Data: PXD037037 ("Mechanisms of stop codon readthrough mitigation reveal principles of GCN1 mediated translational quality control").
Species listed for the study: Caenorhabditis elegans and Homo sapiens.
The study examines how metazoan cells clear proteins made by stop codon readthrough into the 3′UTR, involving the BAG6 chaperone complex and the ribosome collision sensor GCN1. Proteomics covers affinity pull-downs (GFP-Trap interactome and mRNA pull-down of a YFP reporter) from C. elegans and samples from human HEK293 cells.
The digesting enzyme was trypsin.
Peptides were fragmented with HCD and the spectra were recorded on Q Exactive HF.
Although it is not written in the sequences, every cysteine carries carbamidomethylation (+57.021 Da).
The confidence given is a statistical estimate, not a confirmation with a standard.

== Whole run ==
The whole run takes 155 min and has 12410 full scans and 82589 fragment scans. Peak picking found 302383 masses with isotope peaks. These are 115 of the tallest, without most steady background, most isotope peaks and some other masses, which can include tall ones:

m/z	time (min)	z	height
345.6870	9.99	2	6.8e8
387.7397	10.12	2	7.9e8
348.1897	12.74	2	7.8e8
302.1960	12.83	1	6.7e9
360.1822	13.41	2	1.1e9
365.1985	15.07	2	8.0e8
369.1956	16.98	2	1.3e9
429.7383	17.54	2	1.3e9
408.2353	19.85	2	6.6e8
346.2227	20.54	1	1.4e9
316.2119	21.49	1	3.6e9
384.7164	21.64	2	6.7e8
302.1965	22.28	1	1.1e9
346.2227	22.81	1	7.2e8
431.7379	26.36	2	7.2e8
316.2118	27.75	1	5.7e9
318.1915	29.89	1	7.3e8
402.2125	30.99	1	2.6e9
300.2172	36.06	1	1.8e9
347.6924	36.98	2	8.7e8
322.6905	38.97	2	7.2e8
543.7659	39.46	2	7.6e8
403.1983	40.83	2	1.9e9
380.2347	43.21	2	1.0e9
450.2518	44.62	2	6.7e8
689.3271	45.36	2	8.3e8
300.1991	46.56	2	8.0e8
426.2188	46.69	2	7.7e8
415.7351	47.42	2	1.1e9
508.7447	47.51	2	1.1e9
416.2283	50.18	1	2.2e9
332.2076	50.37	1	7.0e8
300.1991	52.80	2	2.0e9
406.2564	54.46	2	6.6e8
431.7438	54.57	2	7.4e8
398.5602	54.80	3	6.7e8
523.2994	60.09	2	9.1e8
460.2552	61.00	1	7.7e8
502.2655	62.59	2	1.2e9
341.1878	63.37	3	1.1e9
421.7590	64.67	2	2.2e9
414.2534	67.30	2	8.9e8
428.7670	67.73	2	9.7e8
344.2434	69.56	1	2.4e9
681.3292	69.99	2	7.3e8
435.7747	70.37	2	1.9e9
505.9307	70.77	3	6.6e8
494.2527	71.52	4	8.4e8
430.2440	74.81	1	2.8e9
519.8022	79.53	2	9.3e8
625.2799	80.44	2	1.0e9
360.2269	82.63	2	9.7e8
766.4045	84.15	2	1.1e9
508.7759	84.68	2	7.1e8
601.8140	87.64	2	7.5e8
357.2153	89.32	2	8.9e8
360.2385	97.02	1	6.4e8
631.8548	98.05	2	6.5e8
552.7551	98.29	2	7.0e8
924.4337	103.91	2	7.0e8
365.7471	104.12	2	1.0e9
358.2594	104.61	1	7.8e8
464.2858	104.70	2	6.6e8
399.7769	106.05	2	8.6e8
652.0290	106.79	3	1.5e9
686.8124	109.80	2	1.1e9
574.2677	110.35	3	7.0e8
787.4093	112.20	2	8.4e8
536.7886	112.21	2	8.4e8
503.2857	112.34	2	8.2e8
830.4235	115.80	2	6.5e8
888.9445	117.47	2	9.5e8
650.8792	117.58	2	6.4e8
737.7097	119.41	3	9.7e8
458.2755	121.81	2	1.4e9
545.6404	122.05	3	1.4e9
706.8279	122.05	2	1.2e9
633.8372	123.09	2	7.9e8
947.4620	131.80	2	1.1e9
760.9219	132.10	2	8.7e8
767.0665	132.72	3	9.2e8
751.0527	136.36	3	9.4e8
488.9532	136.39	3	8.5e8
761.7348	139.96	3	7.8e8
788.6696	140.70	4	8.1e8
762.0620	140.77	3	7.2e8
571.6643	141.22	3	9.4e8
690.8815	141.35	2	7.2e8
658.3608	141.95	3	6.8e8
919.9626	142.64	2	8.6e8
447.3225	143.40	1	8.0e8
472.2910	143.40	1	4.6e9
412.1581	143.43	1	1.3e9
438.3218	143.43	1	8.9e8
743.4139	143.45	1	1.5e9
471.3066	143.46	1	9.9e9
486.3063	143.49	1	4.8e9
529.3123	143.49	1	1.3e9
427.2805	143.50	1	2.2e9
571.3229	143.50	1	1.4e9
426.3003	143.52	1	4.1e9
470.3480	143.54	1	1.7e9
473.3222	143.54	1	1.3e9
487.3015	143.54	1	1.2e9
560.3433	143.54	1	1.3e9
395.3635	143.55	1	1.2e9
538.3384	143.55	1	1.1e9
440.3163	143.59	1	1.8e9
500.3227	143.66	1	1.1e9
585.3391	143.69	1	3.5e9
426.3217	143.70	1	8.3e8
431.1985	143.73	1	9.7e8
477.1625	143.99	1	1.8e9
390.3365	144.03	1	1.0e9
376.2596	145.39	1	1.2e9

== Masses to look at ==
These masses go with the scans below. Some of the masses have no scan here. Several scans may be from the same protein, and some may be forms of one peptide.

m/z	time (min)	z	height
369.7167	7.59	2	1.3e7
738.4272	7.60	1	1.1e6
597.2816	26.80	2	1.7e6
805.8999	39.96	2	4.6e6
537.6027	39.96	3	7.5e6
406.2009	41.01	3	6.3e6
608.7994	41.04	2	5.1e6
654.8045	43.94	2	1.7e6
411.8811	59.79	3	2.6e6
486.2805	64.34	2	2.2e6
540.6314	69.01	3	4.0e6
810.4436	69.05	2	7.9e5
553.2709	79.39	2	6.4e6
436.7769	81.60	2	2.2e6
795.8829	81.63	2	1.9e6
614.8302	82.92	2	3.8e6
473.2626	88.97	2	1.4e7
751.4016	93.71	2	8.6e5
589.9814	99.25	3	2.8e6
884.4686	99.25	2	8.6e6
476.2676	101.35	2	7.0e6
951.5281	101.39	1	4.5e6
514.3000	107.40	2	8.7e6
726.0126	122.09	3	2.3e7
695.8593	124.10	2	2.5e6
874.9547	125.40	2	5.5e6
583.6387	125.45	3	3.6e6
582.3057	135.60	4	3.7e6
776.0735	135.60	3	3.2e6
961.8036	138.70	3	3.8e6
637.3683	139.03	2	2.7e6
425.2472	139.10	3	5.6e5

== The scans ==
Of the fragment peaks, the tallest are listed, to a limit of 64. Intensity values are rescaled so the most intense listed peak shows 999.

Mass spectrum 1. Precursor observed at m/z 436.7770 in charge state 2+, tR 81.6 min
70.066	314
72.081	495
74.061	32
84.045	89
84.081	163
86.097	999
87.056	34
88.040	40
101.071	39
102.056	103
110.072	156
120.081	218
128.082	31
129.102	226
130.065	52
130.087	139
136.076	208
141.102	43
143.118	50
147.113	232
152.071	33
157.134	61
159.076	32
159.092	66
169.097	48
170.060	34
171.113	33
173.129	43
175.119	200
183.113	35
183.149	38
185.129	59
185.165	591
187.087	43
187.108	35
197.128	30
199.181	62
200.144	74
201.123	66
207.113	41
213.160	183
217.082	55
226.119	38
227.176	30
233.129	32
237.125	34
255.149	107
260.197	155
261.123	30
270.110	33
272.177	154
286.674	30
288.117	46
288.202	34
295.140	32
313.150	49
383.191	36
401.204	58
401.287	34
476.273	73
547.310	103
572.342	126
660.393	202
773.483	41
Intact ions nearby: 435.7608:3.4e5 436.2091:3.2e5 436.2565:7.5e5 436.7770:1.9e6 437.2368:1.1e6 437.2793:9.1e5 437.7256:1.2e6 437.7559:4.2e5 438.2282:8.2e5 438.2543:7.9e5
Likeliest peptide: VLLASELK
ID confidence: near certain
Protein: Conserved oligomeric Golgi complex subunit 8 (cogc-8, O44502)
Fragment annotation: {"86.10": "immonium L/I", "185.17": "a2", "72.08": "immonium V", "147.11": "y1", "129.10": "y1-H2O", "660.39": "y6", "213.16": "b2", "84.08": "immonium K-NH3", "260.20": "y2", "130.09": "y1-NH3", "102.06": "immonium E", "547.31": "y5", "84.05": "immonium E-H2O", "476.27": "y4", "199.18": "int. LL-CO", "157.13": "int. LA-CO", "185.13": "int. LA", "401.20": "int. LASE", "217.08": "int. SE", "288.12": "int. ASE", "773.48": "y7", "270.11": "int. ASE-H2O", "159.08": "int. AS", "227.18": "int. LL"}

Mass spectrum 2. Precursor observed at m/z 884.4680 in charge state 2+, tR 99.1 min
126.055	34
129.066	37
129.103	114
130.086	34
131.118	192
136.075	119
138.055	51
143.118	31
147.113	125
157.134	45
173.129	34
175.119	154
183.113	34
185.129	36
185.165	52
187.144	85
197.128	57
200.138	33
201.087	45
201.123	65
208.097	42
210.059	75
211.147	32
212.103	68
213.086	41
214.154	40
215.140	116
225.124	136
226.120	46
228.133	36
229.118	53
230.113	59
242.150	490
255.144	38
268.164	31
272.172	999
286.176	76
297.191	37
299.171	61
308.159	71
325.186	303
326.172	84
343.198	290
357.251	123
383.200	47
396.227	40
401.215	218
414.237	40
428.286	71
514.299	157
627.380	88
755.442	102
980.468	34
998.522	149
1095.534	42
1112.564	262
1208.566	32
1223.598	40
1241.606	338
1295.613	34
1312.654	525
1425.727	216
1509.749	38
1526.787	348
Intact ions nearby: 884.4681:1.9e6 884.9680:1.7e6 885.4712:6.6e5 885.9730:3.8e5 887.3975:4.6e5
Likeliest peptide: LQTLAENNEQILEPR
ID confidence: near certain
Protein: Eukaryotic translation initiation factor 3 subunit C (eif-3.C, O02328)
Fragment annotation: {"272.17": "y2", "1312.65": "y11", "242.15": "b2", "1526.79": "y13", "1241.61": "y10", "325.19": "b3-H2O", "343.20": "b3", "1112.56": "y9", "401.22": "y3", "1425.73": "y12", "514.30": "y4", "175.12": "y1", "998.52": "y8", "225.12": "b2-NH3", "215.14": "int. TL", "755.44": "y6", "627.38": "y5", "187.14": "int. TL-CO", "326.17": "b3-NH3", "286.18": "int. TLA", "212.10": "int. QT-H2O", "230.11": "int. QT", "197.13": "int. TL-H2O", "383.20": "y3-H2O", "157.13": "int. LA-CO", "201.09": "int. AE", "1095.53": "y9-NH3", "214.15": "a2", "1223.60": "y10-H2O", "414.24": "int. QTLA", "255.14": "y2-NH3", "1509.75": "y13-NH3", "185.13": "int. LA", "1295.61": "y11-NH3", "268.16": "int. TLA-H2O"}

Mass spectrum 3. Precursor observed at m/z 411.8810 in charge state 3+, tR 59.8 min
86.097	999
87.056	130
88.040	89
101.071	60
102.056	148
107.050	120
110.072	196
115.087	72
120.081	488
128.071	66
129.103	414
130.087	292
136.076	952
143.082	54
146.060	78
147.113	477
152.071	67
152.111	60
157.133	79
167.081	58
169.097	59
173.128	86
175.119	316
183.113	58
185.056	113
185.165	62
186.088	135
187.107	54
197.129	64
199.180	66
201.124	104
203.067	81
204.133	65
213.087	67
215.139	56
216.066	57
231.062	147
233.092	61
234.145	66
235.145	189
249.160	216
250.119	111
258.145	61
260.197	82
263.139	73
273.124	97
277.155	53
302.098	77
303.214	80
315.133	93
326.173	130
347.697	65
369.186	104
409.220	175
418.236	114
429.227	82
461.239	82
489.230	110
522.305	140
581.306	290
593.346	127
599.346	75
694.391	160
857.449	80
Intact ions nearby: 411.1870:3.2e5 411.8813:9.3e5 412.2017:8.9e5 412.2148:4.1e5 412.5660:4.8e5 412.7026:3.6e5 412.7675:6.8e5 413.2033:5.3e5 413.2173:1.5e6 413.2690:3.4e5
Likeliest peptide: NYVYLYDRK
ID confidence: near certain
Protein: NADH dehydrogenase [ubiquinone] 1 beta subcomplex subunit 3 (ndub-3, Q18095)
Fragment annotation: {"86.10": "immonium L/I", "136.08": "immonium Y", "147.11": "y1", "129.10": "y1-H2O", "130.09": "y1-NH3", "581.31": "y4", "249.16": "int. YL-CO", "235.15": "int. YV-CO", "694.39": "y5", "87.06": "a1", "418.24": "y3", "250.12": "a2", "88.04": "immonium D", "429.23": "y6²⁺", "857.45": "y6", "303.21": "y2", "263.14": "int. YV", "347.70": "y5²⁺", "152.11": "y2²⁺", "277.16": "int. YL"}

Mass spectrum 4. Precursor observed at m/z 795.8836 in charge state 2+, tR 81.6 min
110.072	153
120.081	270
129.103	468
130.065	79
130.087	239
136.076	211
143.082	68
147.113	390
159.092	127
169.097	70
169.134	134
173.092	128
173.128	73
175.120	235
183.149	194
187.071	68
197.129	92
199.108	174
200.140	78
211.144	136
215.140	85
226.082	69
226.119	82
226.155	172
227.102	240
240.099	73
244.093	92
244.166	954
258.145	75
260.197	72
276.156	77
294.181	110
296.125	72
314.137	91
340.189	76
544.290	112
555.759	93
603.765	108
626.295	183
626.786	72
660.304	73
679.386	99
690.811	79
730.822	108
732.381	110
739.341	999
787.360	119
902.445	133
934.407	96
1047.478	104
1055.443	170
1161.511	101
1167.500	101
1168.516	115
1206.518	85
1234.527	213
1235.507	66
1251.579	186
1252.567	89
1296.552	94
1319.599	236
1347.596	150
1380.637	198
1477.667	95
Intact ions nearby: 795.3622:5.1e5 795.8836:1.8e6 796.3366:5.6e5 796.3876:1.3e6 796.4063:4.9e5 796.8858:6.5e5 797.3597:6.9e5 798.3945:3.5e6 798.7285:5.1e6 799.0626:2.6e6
Likeliest peptide: IPESFDSRDNWPK
ID confidence: near certain
Protein: Cathepsin B-like cysteine proteinase 6 (cpr-6, P43510)
Fragment annotation: {"739.34": "y12²⁺", "244.17": "y2", "129.10": "y1-H2O", "147.11": "y1", "120.08": "immonium F", "227.10": "int. PE", "130.09": "y1-NH3", "1319.60": "a11", "1380.64": "y11", "183.15": "a2", "1251.58": "y10", "626.30": "y10²⁺", "199.11": "int. PE-CO", "226.16": "y2-H2O", "1347.60": "b11", "211.14": "b2", "902.45": "y7", "159.09": "immonium W", "787.36": "parent-NH3²⁺", "544.29": "y4", "730.82": "y12-NH3²⁺", "1047.48": "b9", "1161.51": "b10", "1477.67": "y12", "314.14": "int. PES", "690.81": "y11²⁺", "340.19": "b3", "296.13": "int. PES-H2O"}

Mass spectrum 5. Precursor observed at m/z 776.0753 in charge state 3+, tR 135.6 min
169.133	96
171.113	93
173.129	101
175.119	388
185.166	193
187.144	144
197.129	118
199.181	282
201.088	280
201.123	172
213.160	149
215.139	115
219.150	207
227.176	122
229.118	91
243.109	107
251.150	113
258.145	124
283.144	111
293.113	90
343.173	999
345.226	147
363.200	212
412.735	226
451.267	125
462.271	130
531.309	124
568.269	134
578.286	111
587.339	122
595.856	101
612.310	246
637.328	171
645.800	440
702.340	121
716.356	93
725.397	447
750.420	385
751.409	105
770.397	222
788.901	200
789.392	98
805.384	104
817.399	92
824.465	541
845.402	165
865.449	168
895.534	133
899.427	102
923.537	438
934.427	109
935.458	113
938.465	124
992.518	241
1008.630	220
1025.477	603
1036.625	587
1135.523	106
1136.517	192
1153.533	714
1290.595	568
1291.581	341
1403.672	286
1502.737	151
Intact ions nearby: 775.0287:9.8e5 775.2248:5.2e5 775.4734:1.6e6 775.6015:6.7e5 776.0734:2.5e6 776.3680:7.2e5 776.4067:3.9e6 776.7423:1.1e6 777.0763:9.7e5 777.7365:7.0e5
Likeliest peptide: RADPTALVVLHQCDLGEYLR
ID confidence: near certain
Protein: 60S ribosome subunit biogenesis protein NIP7 homolog (C43E11.9, P91154)
Fragment annotation: {"343.17": "b3", "1153.53": "y9", "1025.48": "y8", "1036.63": "b10", "1290.60": "y10", "824.47": "b8", "725.40": "b7", "645.80": "y10²⁺", "923.54": "b9", "175.12": "y1", "750.42": "y6", "1403.67": "y11", "612.31": "b6", "992.52": "y17²⁺", "412.74": "b8²⁺", "770.40": "parent-NH3³⁺", "363.20": "b7²⁺", "788.90": "b14²⁺", "185.17": "int. LV-CO", "1136.52": "y9-NH3", "201.12": "int. DL-CO", "637.33": "y5", "865.45": "y7", "1502.74": "y12", "213.16": "int. LV", "568.27": "y9-H2O²⁺", "895.53": "a9", "462.27": "b9²⁺", "451.27": "y3", "938.47": "b17²⁺", "587.34": "b11²⁺", "702.34": "y11²⁺", "251.15": "int. LH", "1135.52": "y9-H2O", "171.11": "int. LG", "229.12": "int. DL", "293.11": "int. EY"}

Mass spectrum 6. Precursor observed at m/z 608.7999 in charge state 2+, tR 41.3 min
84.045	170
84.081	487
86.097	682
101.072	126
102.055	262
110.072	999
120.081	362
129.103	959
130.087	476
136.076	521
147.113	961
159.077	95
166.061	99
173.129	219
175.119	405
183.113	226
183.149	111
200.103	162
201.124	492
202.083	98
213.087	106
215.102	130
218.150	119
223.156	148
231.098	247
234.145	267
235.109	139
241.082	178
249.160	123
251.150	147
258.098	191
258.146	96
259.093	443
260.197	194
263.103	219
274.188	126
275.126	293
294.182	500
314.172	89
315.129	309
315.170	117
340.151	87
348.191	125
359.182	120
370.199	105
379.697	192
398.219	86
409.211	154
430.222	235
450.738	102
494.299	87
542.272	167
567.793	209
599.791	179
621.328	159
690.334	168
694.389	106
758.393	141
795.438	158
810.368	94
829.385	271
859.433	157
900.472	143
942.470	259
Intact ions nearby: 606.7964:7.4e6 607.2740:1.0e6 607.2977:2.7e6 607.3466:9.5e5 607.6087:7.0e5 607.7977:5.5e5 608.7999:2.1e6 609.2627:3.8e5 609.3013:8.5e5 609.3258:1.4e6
Likeliest peptide: EEVTHDVM(+15.99)IK
ID confidence: near certain
Protein: Eukaryotic translation initiation factor 3 subunit C (eif-3.C, O02328)
Fragment annotation: {"110.07": "immonium H", "147.11": "y1", "129.10": "y1-H2O", "86.10": "immonium L/I", "84.08": "immonium K-NH3", "130.09": "y1-NH3", "259.09": "b2", "102.06": "a1", "231.10": "a2", "430.22": "y7²⁺", "260.20": "y2", "379.70": "y6²⁺", "599.79": "parent-H2O²⁺", "241.08": "b2-H2O", "84.05": "immonium E-H2O", "621.33": "y5", "795.44": "y7-CH4SO", "859.43": "y7", "758.39": "y6", "694.39": "y6-CH4SO", "810.37": "b7", "340.15": "b3-H2O", "398.22": "y7-CH4SO²⁺"}

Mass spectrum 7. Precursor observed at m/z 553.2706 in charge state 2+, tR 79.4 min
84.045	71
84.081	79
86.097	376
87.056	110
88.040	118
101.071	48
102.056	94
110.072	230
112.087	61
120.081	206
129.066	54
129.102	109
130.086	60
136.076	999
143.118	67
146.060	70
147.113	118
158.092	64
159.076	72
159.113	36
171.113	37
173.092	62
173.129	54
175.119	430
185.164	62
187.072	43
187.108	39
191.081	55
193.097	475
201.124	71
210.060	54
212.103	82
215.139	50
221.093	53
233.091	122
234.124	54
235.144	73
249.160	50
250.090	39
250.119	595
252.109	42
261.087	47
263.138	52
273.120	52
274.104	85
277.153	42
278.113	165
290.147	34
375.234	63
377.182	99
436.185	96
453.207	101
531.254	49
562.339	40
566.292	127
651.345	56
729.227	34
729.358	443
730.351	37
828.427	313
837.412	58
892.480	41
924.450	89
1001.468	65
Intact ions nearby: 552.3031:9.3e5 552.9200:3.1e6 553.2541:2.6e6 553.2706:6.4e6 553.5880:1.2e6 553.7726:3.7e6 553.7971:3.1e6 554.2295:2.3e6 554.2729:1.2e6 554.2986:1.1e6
Against scan 3, the neutral mass is about 128.09 Da lighter. Moved by the same mass: that scan's y2 to 175.12 (y1 here), y3 to 290.15 (y2 here), y4 to 453.21 (y3 here), y5 to 566.29 (y4 here), y6 to 729.36 (y5 here).
Likeliest peptide: NYVYLYDR
ID confidence: near certain
Protein: NADH dehydrogenase [ubiquinone] 1 beta subcomplex subunit 3 (ndub-3, Q18095)
Fragment annotation: {"136.08": "immonium Y", "250.12": "a2", "729.36": "y5", "175.12": "y1", "86.10": "immonium L/I", "828.43": "y6", "278.11": "b2", "566.29": "y4", "88.04": "immonium D", "87.06": "a1", "453.21": "y3", "377.18": "b3", "436.19": "y3-NH3", "235.14": "int. YV-CO", "158.09": "y1-NH3", "112.09": "immonium R-NH3", "263.14": "int. YV", "273.12": "y2-NH3", "249.16": "int. YL-CO", "261.09": "b2-NH3", "277.15": "int. YL", "290.15": "y2"}

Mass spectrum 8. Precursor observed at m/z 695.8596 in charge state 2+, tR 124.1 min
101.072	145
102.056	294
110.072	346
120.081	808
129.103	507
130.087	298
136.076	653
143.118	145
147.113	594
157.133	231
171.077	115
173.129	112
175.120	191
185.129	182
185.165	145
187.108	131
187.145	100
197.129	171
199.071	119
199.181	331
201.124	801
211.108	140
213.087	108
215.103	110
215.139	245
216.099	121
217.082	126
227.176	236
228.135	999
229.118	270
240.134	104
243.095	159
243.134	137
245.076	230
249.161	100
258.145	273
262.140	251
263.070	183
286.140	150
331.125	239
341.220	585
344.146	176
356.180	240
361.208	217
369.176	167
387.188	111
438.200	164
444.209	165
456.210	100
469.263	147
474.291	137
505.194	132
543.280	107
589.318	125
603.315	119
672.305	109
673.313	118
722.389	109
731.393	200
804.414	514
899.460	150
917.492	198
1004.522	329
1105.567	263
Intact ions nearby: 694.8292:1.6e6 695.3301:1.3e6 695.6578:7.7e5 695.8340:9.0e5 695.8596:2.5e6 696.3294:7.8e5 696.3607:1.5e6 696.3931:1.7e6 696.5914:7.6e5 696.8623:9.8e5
Likeliest peptide: N(+0.98)GLTSISQDIVDK
ID confidence: near certain
Protein: Centromere/kinetochore protein zw10 homolog (czw-1, Q19642)
Fragment annotation: {"147.11": "y1", "804.41": "y7", "129.10": "y1-H2O", "1004.52": "y9", "130.09": "y1-NH3", "258.15": "a3", "1105.57": "y10", "262.14": "y2", "331.13": "int. SQD", "361.21": "y3", "917.49": "y8", "369.18": "b4-H2O", "444.21": "int. ISQD", "286.14": "b3", "101.07": "immonium Q", "474.29": "y4", "589.32": "y5", "387.19": "b4", "456.21": "b5-H2O"}

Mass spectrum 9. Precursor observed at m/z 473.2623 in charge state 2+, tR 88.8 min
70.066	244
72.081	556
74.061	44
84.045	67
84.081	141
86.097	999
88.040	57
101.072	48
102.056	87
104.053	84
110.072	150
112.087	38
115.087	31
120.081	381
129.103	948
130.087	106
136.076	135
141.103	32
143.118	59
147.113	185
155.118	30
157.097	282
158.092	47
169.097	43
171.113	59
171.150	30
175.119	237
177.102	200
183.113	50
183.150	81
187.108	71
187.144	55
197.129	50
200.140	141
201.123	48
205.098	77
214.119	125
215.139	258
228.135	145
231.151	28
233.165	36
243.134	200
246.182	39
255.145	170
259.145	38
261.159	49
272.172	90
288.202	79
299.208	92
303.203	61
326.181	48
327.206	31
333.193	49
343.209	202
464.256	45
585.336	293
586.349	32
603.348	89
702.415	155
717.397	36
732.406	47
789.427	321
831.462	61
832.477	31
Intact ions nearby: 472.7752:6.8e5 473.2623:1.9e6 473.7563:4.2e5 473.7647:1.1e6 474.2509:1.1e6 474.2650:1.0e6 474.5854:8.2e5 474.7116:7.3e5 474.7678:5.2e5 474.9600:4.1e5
Likeliest peptide: none found

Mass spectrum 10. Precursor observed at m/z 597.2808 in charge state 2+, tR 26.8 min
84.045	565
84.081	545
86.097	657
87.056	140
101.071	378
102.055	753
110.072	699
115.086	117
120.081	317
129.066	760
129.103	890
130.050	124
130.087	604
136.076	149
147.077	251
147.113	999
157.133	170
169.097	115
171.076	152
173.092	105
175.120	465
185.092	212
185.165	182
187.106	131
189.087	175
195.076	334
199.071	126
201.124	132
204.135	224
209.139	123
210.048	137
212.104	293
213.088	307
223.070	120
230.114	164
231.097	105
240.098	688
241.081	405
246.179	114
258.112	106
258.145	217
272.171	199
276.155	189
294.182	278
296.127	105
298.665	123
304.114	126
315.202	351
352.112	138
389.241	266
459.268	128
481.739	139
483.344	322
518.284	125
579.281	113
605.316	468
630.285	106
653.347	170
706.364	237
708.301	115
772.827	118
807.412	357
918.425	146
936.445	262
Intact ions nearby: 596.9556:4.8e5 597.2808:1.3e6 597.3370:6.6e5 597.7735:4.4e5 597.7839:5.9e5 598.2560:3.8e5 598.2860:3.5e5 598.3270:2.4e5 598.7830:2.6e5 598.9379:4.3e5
Likeliest peptide: EQETTSELEK
ID confidence: near certain
Protein: Conserved oligomeric Golgi complex subunit 8 (cogc-8, O44502)
Fragment annotation: {"147.11": "y1", "129.10": "y1-H2O", "102.06": "a1", "240.10": "b2-H2O", "86.10": "immonium L/I", "130.09": "y1-NH3", "84.05": "immonium E-H2O", "84.08": "immonium K-NH3", "605.32": "y5", "241.08": "b2-NH3", "101.07": "immonium Q", "807.41": "y7", "389.24": "y3", "706.36": "y6", "258.15": "y2-H2O", "276.16": "y2", "230.11": "a2", "518.28": "y4", "258.11": "b2"}

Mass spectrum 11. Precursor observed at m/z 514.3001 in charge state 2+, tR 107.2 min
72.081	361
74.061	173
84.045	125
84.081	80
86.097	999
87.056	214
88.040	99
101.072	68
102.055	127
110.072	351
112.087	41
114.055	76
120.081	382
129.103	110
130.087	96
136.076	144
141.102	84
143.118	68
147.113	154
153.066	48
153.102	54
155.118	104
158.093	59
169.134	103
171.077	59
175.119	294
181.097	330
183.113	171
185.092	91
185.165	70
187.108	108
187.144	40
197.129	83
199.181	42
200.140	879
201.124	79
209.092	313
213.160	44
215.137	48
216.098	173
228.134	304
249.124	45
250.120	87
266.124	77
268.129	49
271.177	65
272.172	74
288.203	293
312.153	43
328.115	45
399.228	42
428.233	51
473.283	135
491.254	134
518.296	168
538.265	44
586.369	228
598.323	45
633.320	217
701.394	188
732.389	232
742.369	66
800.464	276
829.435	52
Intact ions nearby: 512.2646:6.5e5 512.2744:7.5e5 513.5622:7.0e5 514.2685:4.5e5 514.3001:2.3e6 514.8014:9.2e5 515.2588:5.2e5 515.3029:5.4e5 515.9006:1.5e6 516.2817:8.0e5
Likeliest peptide: NIVDIGALGR
ID confidence: near certain
Protein: Mitochondrial import inner membrane translocase subunit Tim29 (CELE_R04F11.5, Q8WQD7)
Fragment annotation: {"86.10": "immonium L/I", "200.14": "a2", "72.08": "immonium V", "228.13": "b2", "175.12": "y1", "800.46": "y8", "586.37": "y6", "87.06": "a1", "701.39": "y7", "473.28": "y5", "88.04": "immonium D", "185.17": "int. IV-CO", "158.09": "y1-NH3", "213.16": "int. IV", "112.09": "immonium R-NH3"}

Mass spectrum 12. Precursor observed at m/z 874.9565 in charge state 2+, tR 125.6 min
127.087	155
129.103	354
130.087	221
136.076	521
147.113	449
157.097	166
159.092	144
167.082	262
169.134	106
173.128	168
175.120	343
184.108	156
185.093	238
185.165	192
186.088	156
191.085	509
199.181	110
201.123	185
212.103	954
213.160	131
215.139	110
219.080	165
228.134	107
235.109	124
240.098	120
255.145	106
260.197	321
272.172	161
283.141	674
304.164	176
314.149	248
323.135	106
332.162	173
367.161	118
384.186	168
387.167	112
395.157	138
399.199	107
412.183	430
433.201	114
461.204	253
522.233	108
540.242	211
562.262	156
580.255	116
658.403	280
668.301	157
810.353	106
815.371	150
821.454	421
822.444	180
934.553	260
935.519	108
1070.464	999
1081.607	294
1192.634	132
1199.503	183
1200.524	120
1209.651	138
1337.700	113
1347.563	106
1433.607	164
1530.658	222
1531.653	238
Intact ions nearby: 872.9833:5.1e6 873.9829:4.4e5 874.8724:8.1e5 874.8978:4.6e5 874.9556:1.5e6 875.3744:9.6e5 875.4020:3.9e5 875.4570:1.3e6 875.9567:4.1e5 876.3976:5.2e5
Likeliest peptide: PNAEQQFLYGNNILK
ID confidence: near certain
Protein: 60S ribosome subunit biogenesis protein NIP7 homolog (C43E11.9, P91154)
Fragment annotation: {"212.10": "b2", "283.14": "b3", "136.08": "immonium Y", "147.11": "y1", "412.18": "b4", "821.45": "y7", "129.10": "y1-H2O", "260.20": "y2", "1081.61": "y9", "130.09": "y1-NH3", "540.24": "b5", "384.19": "a4", "668.30": "b6", "184.11": "a2", "186.09": "int. NA", "815.37": "b7", "395.16": "b4-NH3", "1192.63": "y10-NH3", "522.23": "b5-H2O", "228.13": "int. NI", "399.20": "int. GNNI", "255.15": "a3"}

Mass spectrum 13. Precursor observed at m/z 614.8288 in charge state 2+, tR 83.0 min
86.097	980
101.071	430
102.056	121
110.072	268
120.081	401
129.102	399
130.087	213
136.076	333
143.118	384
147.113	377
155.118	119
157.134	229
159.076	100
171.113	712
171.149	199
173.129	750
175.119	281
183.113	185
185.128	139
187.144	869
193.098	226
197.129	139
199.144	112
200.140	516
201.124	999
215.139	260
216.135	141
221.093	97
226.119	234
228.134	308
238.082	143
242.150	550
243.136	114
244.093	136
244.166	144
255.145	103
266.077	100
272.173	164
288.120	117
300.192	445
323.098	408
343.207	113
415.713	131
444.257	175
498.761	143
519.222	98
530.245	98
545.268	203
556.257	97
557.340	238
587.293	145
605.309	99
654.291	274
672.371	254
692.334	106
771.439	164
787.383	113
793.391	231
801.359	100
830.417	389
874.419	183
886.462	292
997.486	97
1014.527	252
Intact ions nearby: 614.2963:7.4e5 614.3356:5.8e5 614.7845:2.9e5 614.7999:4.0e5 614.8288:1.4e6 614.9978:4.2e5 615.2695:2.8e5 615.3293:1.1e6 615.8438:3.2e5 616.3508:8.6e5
Likeliest peptide: TLQDVDLTAPR
ID confidence: very likely
Protein: Multidrug resistance protein mrp-7 (mrp-7, Q9U2G5)
Fragment annotation: {"86.10": "immonium L/I", "187.14": "a2", "101.07": "immonium Q", "886.46": "b8", "175.12": "y1", "215.14": "b2", "672.37": "y6", "1014.53": "y9", "557.34": "y5", "444.26": "y4", "771.44": "y7", "272.17": "y2", "498.76": "y9-H2O²⁺", "197.13": "b2-H2O", "343.21": "y3", "255.15": "y2-NH3", "997.49": "y9-NH3"}

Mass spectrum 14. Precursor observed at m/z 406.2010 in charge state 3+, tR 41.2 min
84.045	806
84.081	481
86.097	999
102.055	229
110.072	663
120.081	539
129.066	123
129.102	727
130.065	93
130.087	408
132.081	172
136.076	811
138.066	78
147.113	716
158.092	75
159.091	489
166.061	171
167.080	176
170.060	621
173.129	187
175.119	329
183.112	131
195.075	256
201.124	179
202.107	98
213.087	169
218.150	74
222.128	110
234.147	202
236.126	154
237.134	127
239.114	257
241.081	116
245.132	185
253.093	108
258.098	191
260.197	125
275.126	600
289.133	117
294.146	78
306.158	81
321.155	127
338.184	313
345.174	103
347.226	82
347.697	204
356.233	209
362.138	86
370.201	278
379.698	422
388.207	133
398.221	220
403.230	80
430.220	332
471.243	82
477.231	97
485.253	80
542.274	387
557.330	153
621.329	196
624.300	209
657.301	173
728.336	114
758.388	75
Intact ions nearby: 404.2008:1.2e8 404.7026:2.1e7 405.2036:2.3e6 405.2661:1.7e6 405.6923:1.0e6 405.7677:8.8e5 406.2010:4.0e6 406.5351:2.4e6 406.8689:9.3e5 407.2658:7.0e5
Same neutral mass as scan 6, in a different charge state and at about the same time. Shared peaks include scan 6's y1, y2, y5, y6, y6²⁺ and y7²⁺.
Likeliest peptide: EEVTHDVM(+15.99)IK
ID confidence: near certain
Protein: Eukaryotic translation initiation factor 3 subunit C (eif-3.C, O02328)
Fragment annotation: {"86.10": "immonium L/I", "84.05": "immonium E-H2O", "129.10": "y1-H2O", "147.11": "y1", "110.07": "immonium H", "84.08": "immonium K-NH3", "379.70": "y6²⁺", "130.09": "y1-NH3", "430.22": "y7²⁺", "338.18": "int. VTH", "102.06": "a1", "398.22": "y7-CH4SO²⁺", "347.70": "y6-CH4SO²⁺", "621.33": "y5", "557.33": "y5-CH4SO", "260.20": "y2", "241.08": "b2-H2O", "362.14": "int. DVM(+15.99)", "471.24": "y8-NH3²⁺", "758.39": "y6"}

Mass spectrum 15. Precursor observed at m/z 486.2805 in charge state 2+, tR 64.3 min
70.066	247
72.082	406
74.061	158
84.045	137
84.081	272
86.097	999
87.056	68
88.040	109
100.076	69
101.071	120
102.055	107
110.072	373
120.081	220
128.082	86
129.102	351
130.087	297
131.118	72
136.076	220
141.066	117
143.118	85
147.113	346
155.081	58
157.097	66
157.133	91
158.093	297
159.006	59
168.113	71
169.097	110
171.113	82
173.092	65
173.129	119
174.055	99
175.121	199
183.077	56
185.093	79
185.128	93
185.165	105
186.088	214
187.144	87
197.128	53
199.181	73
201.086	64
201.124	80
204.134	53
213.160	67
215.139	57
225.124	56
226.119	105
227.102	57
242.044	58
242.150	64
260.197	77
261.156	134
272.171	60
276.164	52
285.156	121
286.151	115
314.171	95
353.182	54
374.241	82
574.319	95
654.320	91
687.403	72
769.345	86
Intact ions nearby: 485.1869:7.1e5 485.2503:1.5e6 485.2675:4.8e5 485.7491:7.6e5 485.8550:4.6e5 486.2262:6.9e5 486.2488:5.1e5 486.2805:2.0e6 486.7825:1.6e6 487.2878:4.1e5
Likeliest peptide: NAVIAELNK
ID confidence: near certain
Protein: Long-chain-fatty-acid--CoA ligase (acs-3, O44560)
Fragment annotation: {"86.10": "immonium L/I", "72.08": "immonium V", "129.10": "y1-H2O", "147.11": "y1", "130.09": "y1-NH3", "158.09": "a2", "84.08": "immonium K-NH3", "186.09": "b2", "84.05": "immonium E-H2O", "261.16": "y2", "285.16": "b3", "102.06": "immonium E", "574.32": "y5", "314.17": "int. IAE", "374.24": "y3", "687.40": "y6", "87.06": "a1"}

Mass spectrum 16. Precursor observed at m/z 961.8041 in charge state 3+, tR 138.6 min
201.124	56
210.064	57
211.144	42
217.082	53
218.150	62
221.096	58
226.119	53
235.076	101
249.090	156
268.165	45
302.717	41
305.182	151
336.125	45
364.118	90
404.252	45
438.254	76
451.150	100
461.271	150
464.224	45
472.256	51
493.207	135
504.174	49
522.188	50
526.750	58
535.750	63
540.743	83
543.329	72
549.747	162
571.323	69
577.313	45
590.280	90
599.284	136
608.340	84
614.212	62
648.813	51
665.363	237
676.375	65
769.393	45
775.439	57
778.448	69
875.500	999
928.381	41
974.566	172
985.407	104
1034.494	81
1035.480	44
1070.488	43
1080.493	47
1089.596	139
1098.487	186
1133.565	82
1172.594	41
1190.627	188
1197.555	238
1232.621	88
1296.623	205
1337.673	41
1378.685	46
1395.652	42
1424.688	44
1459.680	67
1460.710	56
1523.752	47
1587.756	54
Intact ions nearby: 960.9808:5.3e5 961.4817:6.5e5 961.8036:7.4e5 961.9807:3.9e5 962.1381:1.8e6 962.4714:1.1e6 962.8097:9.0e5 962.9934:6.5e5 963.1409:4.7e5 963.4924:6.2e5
Likeliest peptide: M(+15.99)TDGTPTHAGIVVYSM(+15.99)TDVPLGFGVSAK
ID confidence: near certain
Protein: 60S ribosome subunit biogenesis protein NIP7 homolog (C43E11.9, P91154)
Fragment annotation: {"875.50": "y9", "1197.56": "b12", "665.36": "y7", "1296.62": "b13", "1190.63": "y12", "1098.49": "b11", "974.57": "y10", "549.75": "b11²⁺", "249.09": "b2", "305.18": "y3", "461.27": "y5", "1089.60": "y11", "599.28": "b12²⁺", "493.21": "b10²⁺", "985.41": "b10", "235.08": "int. SM(+15.99)", "451.15": "int. SM(+15.99)TD", "364.12": "b3", "590.28": "b12-H2O²⁺", "1232.62": "b13-CH4SO", "608.34": "y6", "540.74": "b11-H2O²⁺", "1133.57": "b12-CH4SO", "1034.49": "b11-CH4SO", "438.25": "y9²⁺", "778.45": "y8", "571.32": "int. PLGFGV", "1459.68": "b14", "218.15": "y2", "221.10": "a2", "201.12": "y2-NH3", "1587.76": "y15", "217.08": "int. TD", "648.81": "b13²⁺", "472.26": "int. PLGFG", "522.19": "b5", "504.17": "b5-H2O", "1080.49": "b11-H2O", "404.25": "y4", "577.31": "int. PTHAGI", "336.13": "a3", "464.22": "int. PTHAG", "268.17": "int. PLG", "1424.69": "y14", "1070.49": "a11", "211.14": "int. PL", "1337.67": "y13", "1172.59": "y23-H2O²⁺", "928.38": "b9"}

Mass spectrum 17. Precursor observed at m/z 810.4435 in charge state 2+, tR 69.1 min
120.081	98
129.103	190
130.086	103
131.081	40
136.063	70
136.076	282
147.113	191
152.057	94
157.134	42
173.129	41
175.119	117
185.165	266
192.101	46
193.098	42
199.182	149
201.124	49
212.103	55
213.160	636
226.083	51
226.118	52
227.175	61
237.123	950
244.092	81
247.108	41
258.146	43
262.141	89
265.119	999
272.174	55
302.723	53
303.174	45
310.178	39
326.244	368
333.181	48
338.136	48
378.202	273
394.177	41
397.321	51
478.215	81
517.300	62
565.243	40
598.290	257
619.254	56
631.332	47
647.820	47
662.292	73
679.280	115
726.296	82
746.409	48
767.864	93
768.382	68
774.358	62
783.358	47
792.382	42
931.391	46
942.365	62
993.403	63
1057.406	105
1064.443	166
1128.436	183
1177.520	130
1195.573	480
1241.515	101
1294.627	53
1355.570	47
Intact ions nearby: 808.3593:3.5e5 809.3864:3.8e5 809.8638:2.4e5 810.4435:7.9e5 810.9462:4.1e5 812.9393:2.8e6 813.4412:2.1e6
Likeliest peptide: LVLVPNSEHNPATTK
ID confidence: very likely
Protein: Mitochondrial import inner membrane translocase subunit Tim29 (CELE_R04F11.5, Q8WQD7)
Fragment annotation: {"213.16": "b2", "1195.57": "y11", "326.24": "b3", "185.17": "a2", "598.29": "y11²⁺", "147.11": "y1", "129.10": "y1-H2O", "679.28": "int. PNSEHN", "130.09": "y1-NH3", "517.30": "y5", "1294.63": "y12", "647.82": "y12²⁺"}

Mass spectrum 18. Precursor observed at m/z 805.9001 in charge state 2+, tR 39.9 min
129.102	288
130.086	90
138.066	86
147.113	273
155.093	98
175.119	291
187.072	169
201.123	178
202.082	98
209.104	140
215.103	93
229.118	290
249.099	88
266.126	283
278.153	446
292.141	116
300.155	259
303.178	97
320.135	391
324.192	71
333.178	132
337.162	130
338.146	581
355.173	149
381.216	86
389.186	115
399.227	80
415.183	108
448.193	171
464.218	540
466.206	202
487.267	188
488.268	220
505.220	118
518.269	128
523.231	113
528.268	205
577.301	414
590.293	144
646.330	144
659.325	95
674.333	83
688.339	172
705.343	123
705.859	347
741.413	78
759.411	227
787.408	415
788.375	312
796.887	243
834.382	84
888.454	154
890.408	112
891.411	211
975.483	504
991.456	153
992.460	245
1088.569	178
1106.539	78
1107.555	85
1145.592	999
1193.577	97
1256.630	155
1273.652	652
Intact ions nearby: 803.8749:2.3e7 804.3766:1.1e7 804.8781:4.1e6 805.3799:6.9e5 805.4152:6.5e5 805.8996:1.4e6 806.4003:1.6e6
Likeliest peptide: EAHQGLSEIQNTQR
ID confidence: near certain
Protein: Eukaryotic translation initiation factor 3 subunit C (eif-3.C, O02328)
Fragment annotation: {"1145.59": "y10", "1273.65": "y11", "338.15": "b3", "975.48": "y8", "320.14": "b3-H2O", "705.86": "y12²⁺", "175.12": "y1", "266.13": "int. HQ", "796.89": "parent-H2O²⁺", "759.41": "y6", "466.21": "b4", "1088.57": "y9", "201.12": "int. LS", "448.19": "b4-H2O", "1256.63": "y11-NH3", "888.45": "y7", "646.33": "y5", "209.10": "int. AH", "337.16": "int. AHQ", "518.27": "y4", "505.22": "b5-H2O", "523.23": "b5", "303.18": "y2", "834.38": "b8-H2O"}

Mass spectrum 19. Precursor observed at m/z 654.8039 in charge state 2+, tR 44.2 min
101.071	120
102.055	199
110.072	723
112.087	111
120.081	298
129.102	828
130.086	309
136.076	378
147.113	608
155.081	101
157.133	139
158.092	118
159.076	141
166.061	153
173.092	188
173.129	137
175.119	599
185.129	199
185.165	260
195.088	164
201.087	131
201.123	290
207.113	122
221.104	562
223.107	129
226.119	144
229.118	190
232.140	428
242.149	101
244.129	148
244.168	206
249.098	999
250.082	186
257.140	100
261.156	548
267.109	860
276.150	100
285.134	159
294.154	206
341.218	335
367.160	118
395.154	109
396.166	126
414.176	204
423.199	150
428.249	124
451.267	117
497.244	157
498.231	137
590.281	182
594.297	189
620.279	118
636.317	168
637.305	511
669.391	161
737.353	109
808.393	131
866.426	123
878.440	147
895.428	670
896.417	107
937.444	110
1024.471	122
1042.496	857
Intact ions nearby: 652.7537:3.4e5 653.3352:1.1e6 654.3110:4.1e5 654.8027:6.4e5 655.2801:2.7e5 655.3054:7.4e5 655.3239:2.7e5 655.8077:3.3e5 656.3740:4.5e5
Likeliest peptide: EHFSNNELYR
ID confidence: near certain
Protein: Conserved plasma membrane protein (CELE_F53B3.5, Q20713)
Fragment annotation: {"249.10": "b2-H2O", "267.11": "b2", "1042.50": "y8", "110.07": "immonium H", "895.43": "y7", "175.12": "y1", "136.08": "immonium Y", "120.08": "immonium F", "414.18": "b3", "102.06": "a1", "590.28": "y9²⁺", "808.39": "y6", "396.17": "b3-H2O", "158.09": "y1-NH3", "451.27": "y3", "112.09": "immonium R-NH3"}

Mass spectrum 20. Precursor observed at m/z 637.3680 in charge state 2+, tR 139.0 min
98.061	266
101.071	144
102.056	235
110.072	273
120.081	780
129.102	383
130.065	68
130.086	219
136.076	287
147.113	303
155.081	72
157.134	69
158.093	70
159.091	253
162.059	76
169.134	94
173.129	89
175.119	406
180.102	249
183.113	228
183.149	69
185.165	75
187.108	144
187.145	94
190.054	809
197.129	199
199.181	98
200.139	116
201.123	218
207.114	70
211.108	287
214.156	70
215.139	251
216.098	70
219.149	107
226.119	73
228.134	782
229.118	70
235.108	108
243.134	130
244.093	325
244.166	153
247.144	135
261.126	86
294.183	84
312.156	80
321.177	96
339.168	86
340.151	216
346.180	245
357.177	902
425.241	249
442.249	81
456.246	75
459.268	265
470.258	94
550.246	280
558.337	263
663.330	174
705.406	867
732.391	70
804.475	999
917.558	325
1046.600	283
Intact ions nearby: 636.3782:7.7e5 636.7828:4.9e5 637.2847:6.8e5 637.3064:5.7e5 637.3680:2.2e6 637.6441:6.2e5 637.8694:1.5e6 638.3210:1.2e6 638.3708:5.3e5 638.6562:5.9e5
Likeliest peptide: LNEIVFVLGNR
ID confidence: near certain
Protein: Centromere/kinetochore protein zw10 homolog (czw-1, Q19642)
Fragment annotation: {"804.48": "y7", "357.18": "b3", "705.41": "y6", "228.13": "b2", "120.08": "immonium F", "175.12": "y1", "244.09": "int. NE", "917.56": "y8", "211.11": "b2-NH3", "1046.60": "y9", "459.27": "y4", "558.34": "y5", "215.14": "int. EI-CO", "346.18": "y3", "102.06": "immonium E", "340.15": "b3-NH3", "247.14": "int. VF", "243.13": "int. EI", "200.14": "a2", "219.15": "int. VF-CO", "470.26": "b4", "339.17": "b3-H2O", "456.25": "int. NEIV", "158.09": "y1-NH3", "216.10": "int. NE-CO"}

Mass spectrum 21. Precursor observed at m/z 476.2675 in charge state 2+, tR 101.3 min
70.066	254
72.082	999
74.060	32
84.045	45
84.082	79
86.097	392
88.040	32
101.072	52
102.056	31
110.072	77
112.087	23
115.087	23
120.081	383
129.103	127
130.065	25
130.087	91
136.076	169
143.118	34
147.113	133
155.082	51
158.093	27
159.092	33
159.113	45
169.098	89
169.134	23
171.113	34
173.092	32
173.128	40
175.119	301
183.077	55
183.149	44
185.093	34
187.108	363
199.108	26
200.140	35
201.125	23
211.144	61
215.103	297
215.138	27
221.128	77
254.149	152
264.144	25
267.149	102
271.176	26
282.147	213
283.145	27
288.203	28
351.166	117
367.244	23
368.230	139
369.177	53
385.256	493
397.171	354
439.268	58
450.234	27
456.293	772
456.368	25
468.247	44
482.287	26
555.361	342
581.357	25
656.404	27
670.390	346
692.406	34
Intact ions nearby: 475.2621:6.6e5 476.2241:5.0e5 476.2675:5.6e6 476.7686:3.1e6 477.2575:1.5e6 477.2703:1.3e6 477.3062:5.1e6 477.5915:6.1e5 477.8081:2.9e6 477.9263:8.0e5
Likeliest peptide: (-17.03)-QAVDVAPLR
ID confidence: near certain
Protein: Small ribosomal subunit protein uS7 (rps-5, P49041)
Fragment annotation: {"72.08": "immonium V", "456.29": "y4", "385.26": "y3", "86.10": "immonium L/I", "187.11": "int. VD-CO", "397.17": "b4", "670.39": "y6", "555.36": "y5", "175.12": "y1", "215.10": "int. VD", "70.07": "immonium P", "282.15": "b3", "254.15": "a3", "368.23": "y3-NH3", "169.10": "int. AP", "211.14": "int. PL", "439.27": "y4-NH3", "183.08": "b2", "369.18": "a4", "101.07": "immonium Q", "155.08": "a2", "84.05": "a1", "183.15": "int. PL-CO", "171.11": "int. AV", "143.12": "int. AV-CO", "88.04": "immonium D", "288.20": "y2", "158.09": "y1-NH3", "271.18": "y2-NH3", "367.24": "y3-H2O", "112.09": "immonium R-NH3"}

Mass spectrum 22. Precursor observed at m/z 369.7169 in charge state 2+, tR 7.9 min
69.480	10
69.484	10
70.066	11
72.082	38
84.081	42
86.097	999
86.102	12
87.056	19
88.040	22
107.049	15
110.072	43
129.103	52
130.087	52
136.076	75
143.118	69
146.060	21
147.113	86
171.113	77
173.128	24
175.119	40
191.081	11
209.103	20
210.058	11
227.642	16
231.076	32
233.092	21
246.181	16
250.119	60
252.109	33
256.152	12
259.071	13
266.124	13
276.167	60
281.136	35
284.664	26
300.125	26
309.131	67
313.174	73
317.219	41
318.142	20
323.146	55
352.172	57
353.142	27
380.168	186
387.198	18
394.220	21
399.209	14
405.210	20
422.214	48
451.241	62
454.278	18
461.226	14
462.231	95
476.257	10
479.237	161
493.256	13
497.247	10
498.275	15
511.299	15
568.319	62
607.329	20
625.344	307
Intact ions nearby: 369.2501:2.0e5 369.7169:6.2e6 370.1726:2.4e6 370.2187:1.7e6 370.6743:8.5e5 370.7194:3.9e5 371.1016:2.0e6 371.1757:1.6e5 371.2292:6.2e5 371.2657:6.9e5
Likeliest peptide: LGGGHAVK
ID confidence: near certain
Protein: Cathepsin B-like cysteine proteinase 6 (cpr-6, P43510)
Fragment annotation: {"86.10": "immonium L/I", "625.34": "y7", "147.11": "y1", "171.11": "b2", "313.17": "y7²⁺", "143.12": "a2", "309.13": "int. GGGH", "568.32": "y6", "323.15": "int. GGHA", "130.09": "y1-NH3", "129.10": "y1-H2O", "422.21": "b5", "110.07": "immonium H", "84.08": "immonium K-NH3", "317.22": "y3", "72.08": "immonium V", "252.11": "int. GGH", "284.66": "y6²⁺", "394.22": "a5", "209.10": "int. HA", "454.28": "y4", "227.64": "y4²⁺", "246.18": "y2", "511.30": "y5", "493.26": "b6", "266.12": "int. GHA", "256.15": "y5²⁺"}

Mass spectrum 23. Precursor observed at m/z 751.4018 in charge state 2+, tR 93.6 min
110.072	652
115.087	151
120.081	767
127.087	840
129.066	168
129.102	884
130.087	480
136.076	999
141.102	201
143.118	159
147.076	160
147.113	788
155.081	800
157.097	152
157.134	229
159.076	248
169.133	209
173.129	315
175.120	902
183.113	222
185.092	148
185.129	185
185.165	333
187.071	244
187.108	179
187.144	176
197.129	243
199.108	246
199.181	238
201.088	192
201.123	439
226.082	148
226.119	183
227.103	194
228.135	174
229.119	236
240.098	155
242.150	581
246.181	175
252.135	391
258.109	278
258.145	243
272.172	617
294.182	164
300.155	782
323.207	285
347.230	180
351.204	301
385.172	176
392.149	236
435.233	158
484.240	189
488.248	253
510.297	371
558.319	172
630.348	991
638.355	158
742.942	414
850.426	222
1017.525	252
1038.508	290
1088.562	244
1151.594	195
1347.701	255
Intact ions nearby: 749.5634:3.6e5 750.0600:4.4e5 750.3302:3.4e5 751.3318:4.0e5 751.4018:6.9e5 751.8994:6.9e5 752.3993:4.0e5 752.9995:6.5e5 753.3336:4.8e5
Likeliest peptide: GPPVISTPDVQYTK
ID confidence: near certain
Protein: TGF-beta-activated kinase 1 and MAP3K7-binding protein 1 (tap-1, G5EEM6)
Fragment annotation: {"136.08": "immonium Y", "129.10": "y1-H2O", "127.09": "a2", "155.08": "b2", "147.11": "y1", "130.09": "y1-NH3", "252.14": "b3", "351.20": "b4", "1038.51": "y9", "323.21": "a4", "1347.70": "y12", "850.43": "y7", "1151.59": "y10", "294.18": "int. PPV", "638.36": "y5"}

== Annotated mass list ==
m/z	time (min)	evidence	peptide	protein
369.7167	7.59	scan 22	LGGGHAVK	cpr-6
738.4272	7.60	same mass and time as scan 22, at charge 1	LGGGHAVK	cpr-6
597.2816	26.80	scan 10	EQETTSELEK	cogc-8
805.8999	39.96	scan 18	EAHQGLSEIQNTQR	eif-3.C
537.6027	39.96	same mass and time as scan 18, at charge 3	EAHQGLSEIQNTQR	eif-3.C
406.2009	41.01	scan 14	EEVTHDVM(+15.99)IK	eif-3.C
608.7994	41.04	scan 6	EEVTHDVM(+15.99)IK	eif-3.C
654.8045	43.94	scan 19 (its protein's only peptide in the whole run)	EHFSNNELYR	Conserved plasma membrane protein (Q20713) (rests on one peptide)
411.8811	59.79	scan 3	NYVYLYDRK	ndub-3
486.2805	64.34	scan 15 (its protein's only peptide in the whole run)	NAVIAELNK	acs-3 (rests on one peptide)
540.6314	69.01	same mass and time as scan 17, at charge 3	LVLVPNSEHNPATTK	Mitochondrial import inner membrane translocase subunit Tim29 (Q8WQD7)
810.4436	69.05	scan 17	LVLVPNSEHNPATTK	Mitochondrial import inner membrane translocase subunit Tim29 (Q8WQD7)
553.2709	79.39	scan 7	NYVYLYDR	ndub-3
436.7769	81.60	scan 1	VLLASELK	cogc-8
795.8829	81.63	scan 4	IPESFDSRDNWPK	cpr-6
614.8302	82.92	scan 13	TLQDVDLTAPR	mrp-7
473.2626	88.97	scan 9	unassigned	-
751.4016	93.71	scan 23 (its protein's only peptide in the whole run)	GPPVISTPDVQYTK	tap-1 (rests on one peptide)
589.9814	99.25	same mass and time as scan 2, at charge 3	LQTLAENNEQILEPR	eif-3.C
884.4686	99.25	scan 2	LQTLAENNEQILEPR	eif-3.C
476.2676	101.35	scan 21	(-17.03)-QAVDVAPLR	rps-5
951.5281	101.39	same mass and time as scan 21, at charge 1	(-17.03)-QAVDVAPLR	rps-5
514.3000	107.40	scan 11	NIVDIGALGR	Mitochondrial import inner membrane translocase subunit Tim29 (Q8WQD7)
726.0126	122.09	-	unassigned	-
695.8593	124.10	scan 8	N(+0.98)GLTSISQDIVDK	czw-1
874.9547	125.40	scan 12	PNAEQQFLYGNNILK	C43E11.9
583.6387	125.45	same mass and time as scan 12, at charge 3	PNAEQQFLYGNNILK	C43E11.9
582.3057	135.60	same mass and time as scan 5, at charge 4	RADPTALVVLHQCDLGEYLR	C43E11.9
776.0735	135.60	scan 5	RADPTALVVLHQCDLGEYLR	C43E11.9
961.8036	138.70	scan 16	M(+15.99)TDGTPTHAGIVVYSM(+15.99)TDVPLGFGVSAK	C43E11.9
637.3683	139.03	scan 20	LNEIVFVLGNR	czw-1
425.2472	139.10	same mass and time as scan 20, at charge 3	LNEIVFVLGNR	czw-1

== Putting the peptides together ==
- Scans 1 and 10: 2 peptides of Conserved oligomeric Golgi complex subunit 8 (cogc-8, O44502). These scans cover residues 26-33 and 567-576 of its 743 residues.
- Scans 2, 6, 14 and 18: 3 peptides of Eukaryotic translation initiation factor 3 subunit C (eif-3.C, O02328). These scans cover residues 297-306, 586-599 and 820-834 of its 898 residues.
- Scans 3 and 7: 2 peptides of NADH dehydrogenase [ubiquinone] 1 beta subcomplex subunit 3 (ndub-3, Q18095). These scans cover residues 45-53 of its 103 residues.
- Scans 4 and 22: 2 peptides of Cathepsin B-like cysteine proteinase 6 (cpr-6, P43510). These scans cover residues 105-117 and 301-308 of its 379 residues.
- Scans 5, 12 and 16: 3 peptides of 60S ribosome subunit biogenesis protein NIP7 homolog (C43E11.9, P91154). These scans cover residues 101-115, 121-148 and 155-174 of its 180 residues.
- Scans 8 and 20: 2 peptides of Centromere/kinetochore protein zw10 homolog (czw-1, Q19642). These scans cover residues 17-29 and 723-733 of its 778 residues.
- Scans 11 and 17: 2 peptides of Mitochondrial import inner membrane translocase subunit Tim29 (CELE_R04F11.5, Q8WQD7). These scans cover residues 80-94 and 149-158 of its 185 residues.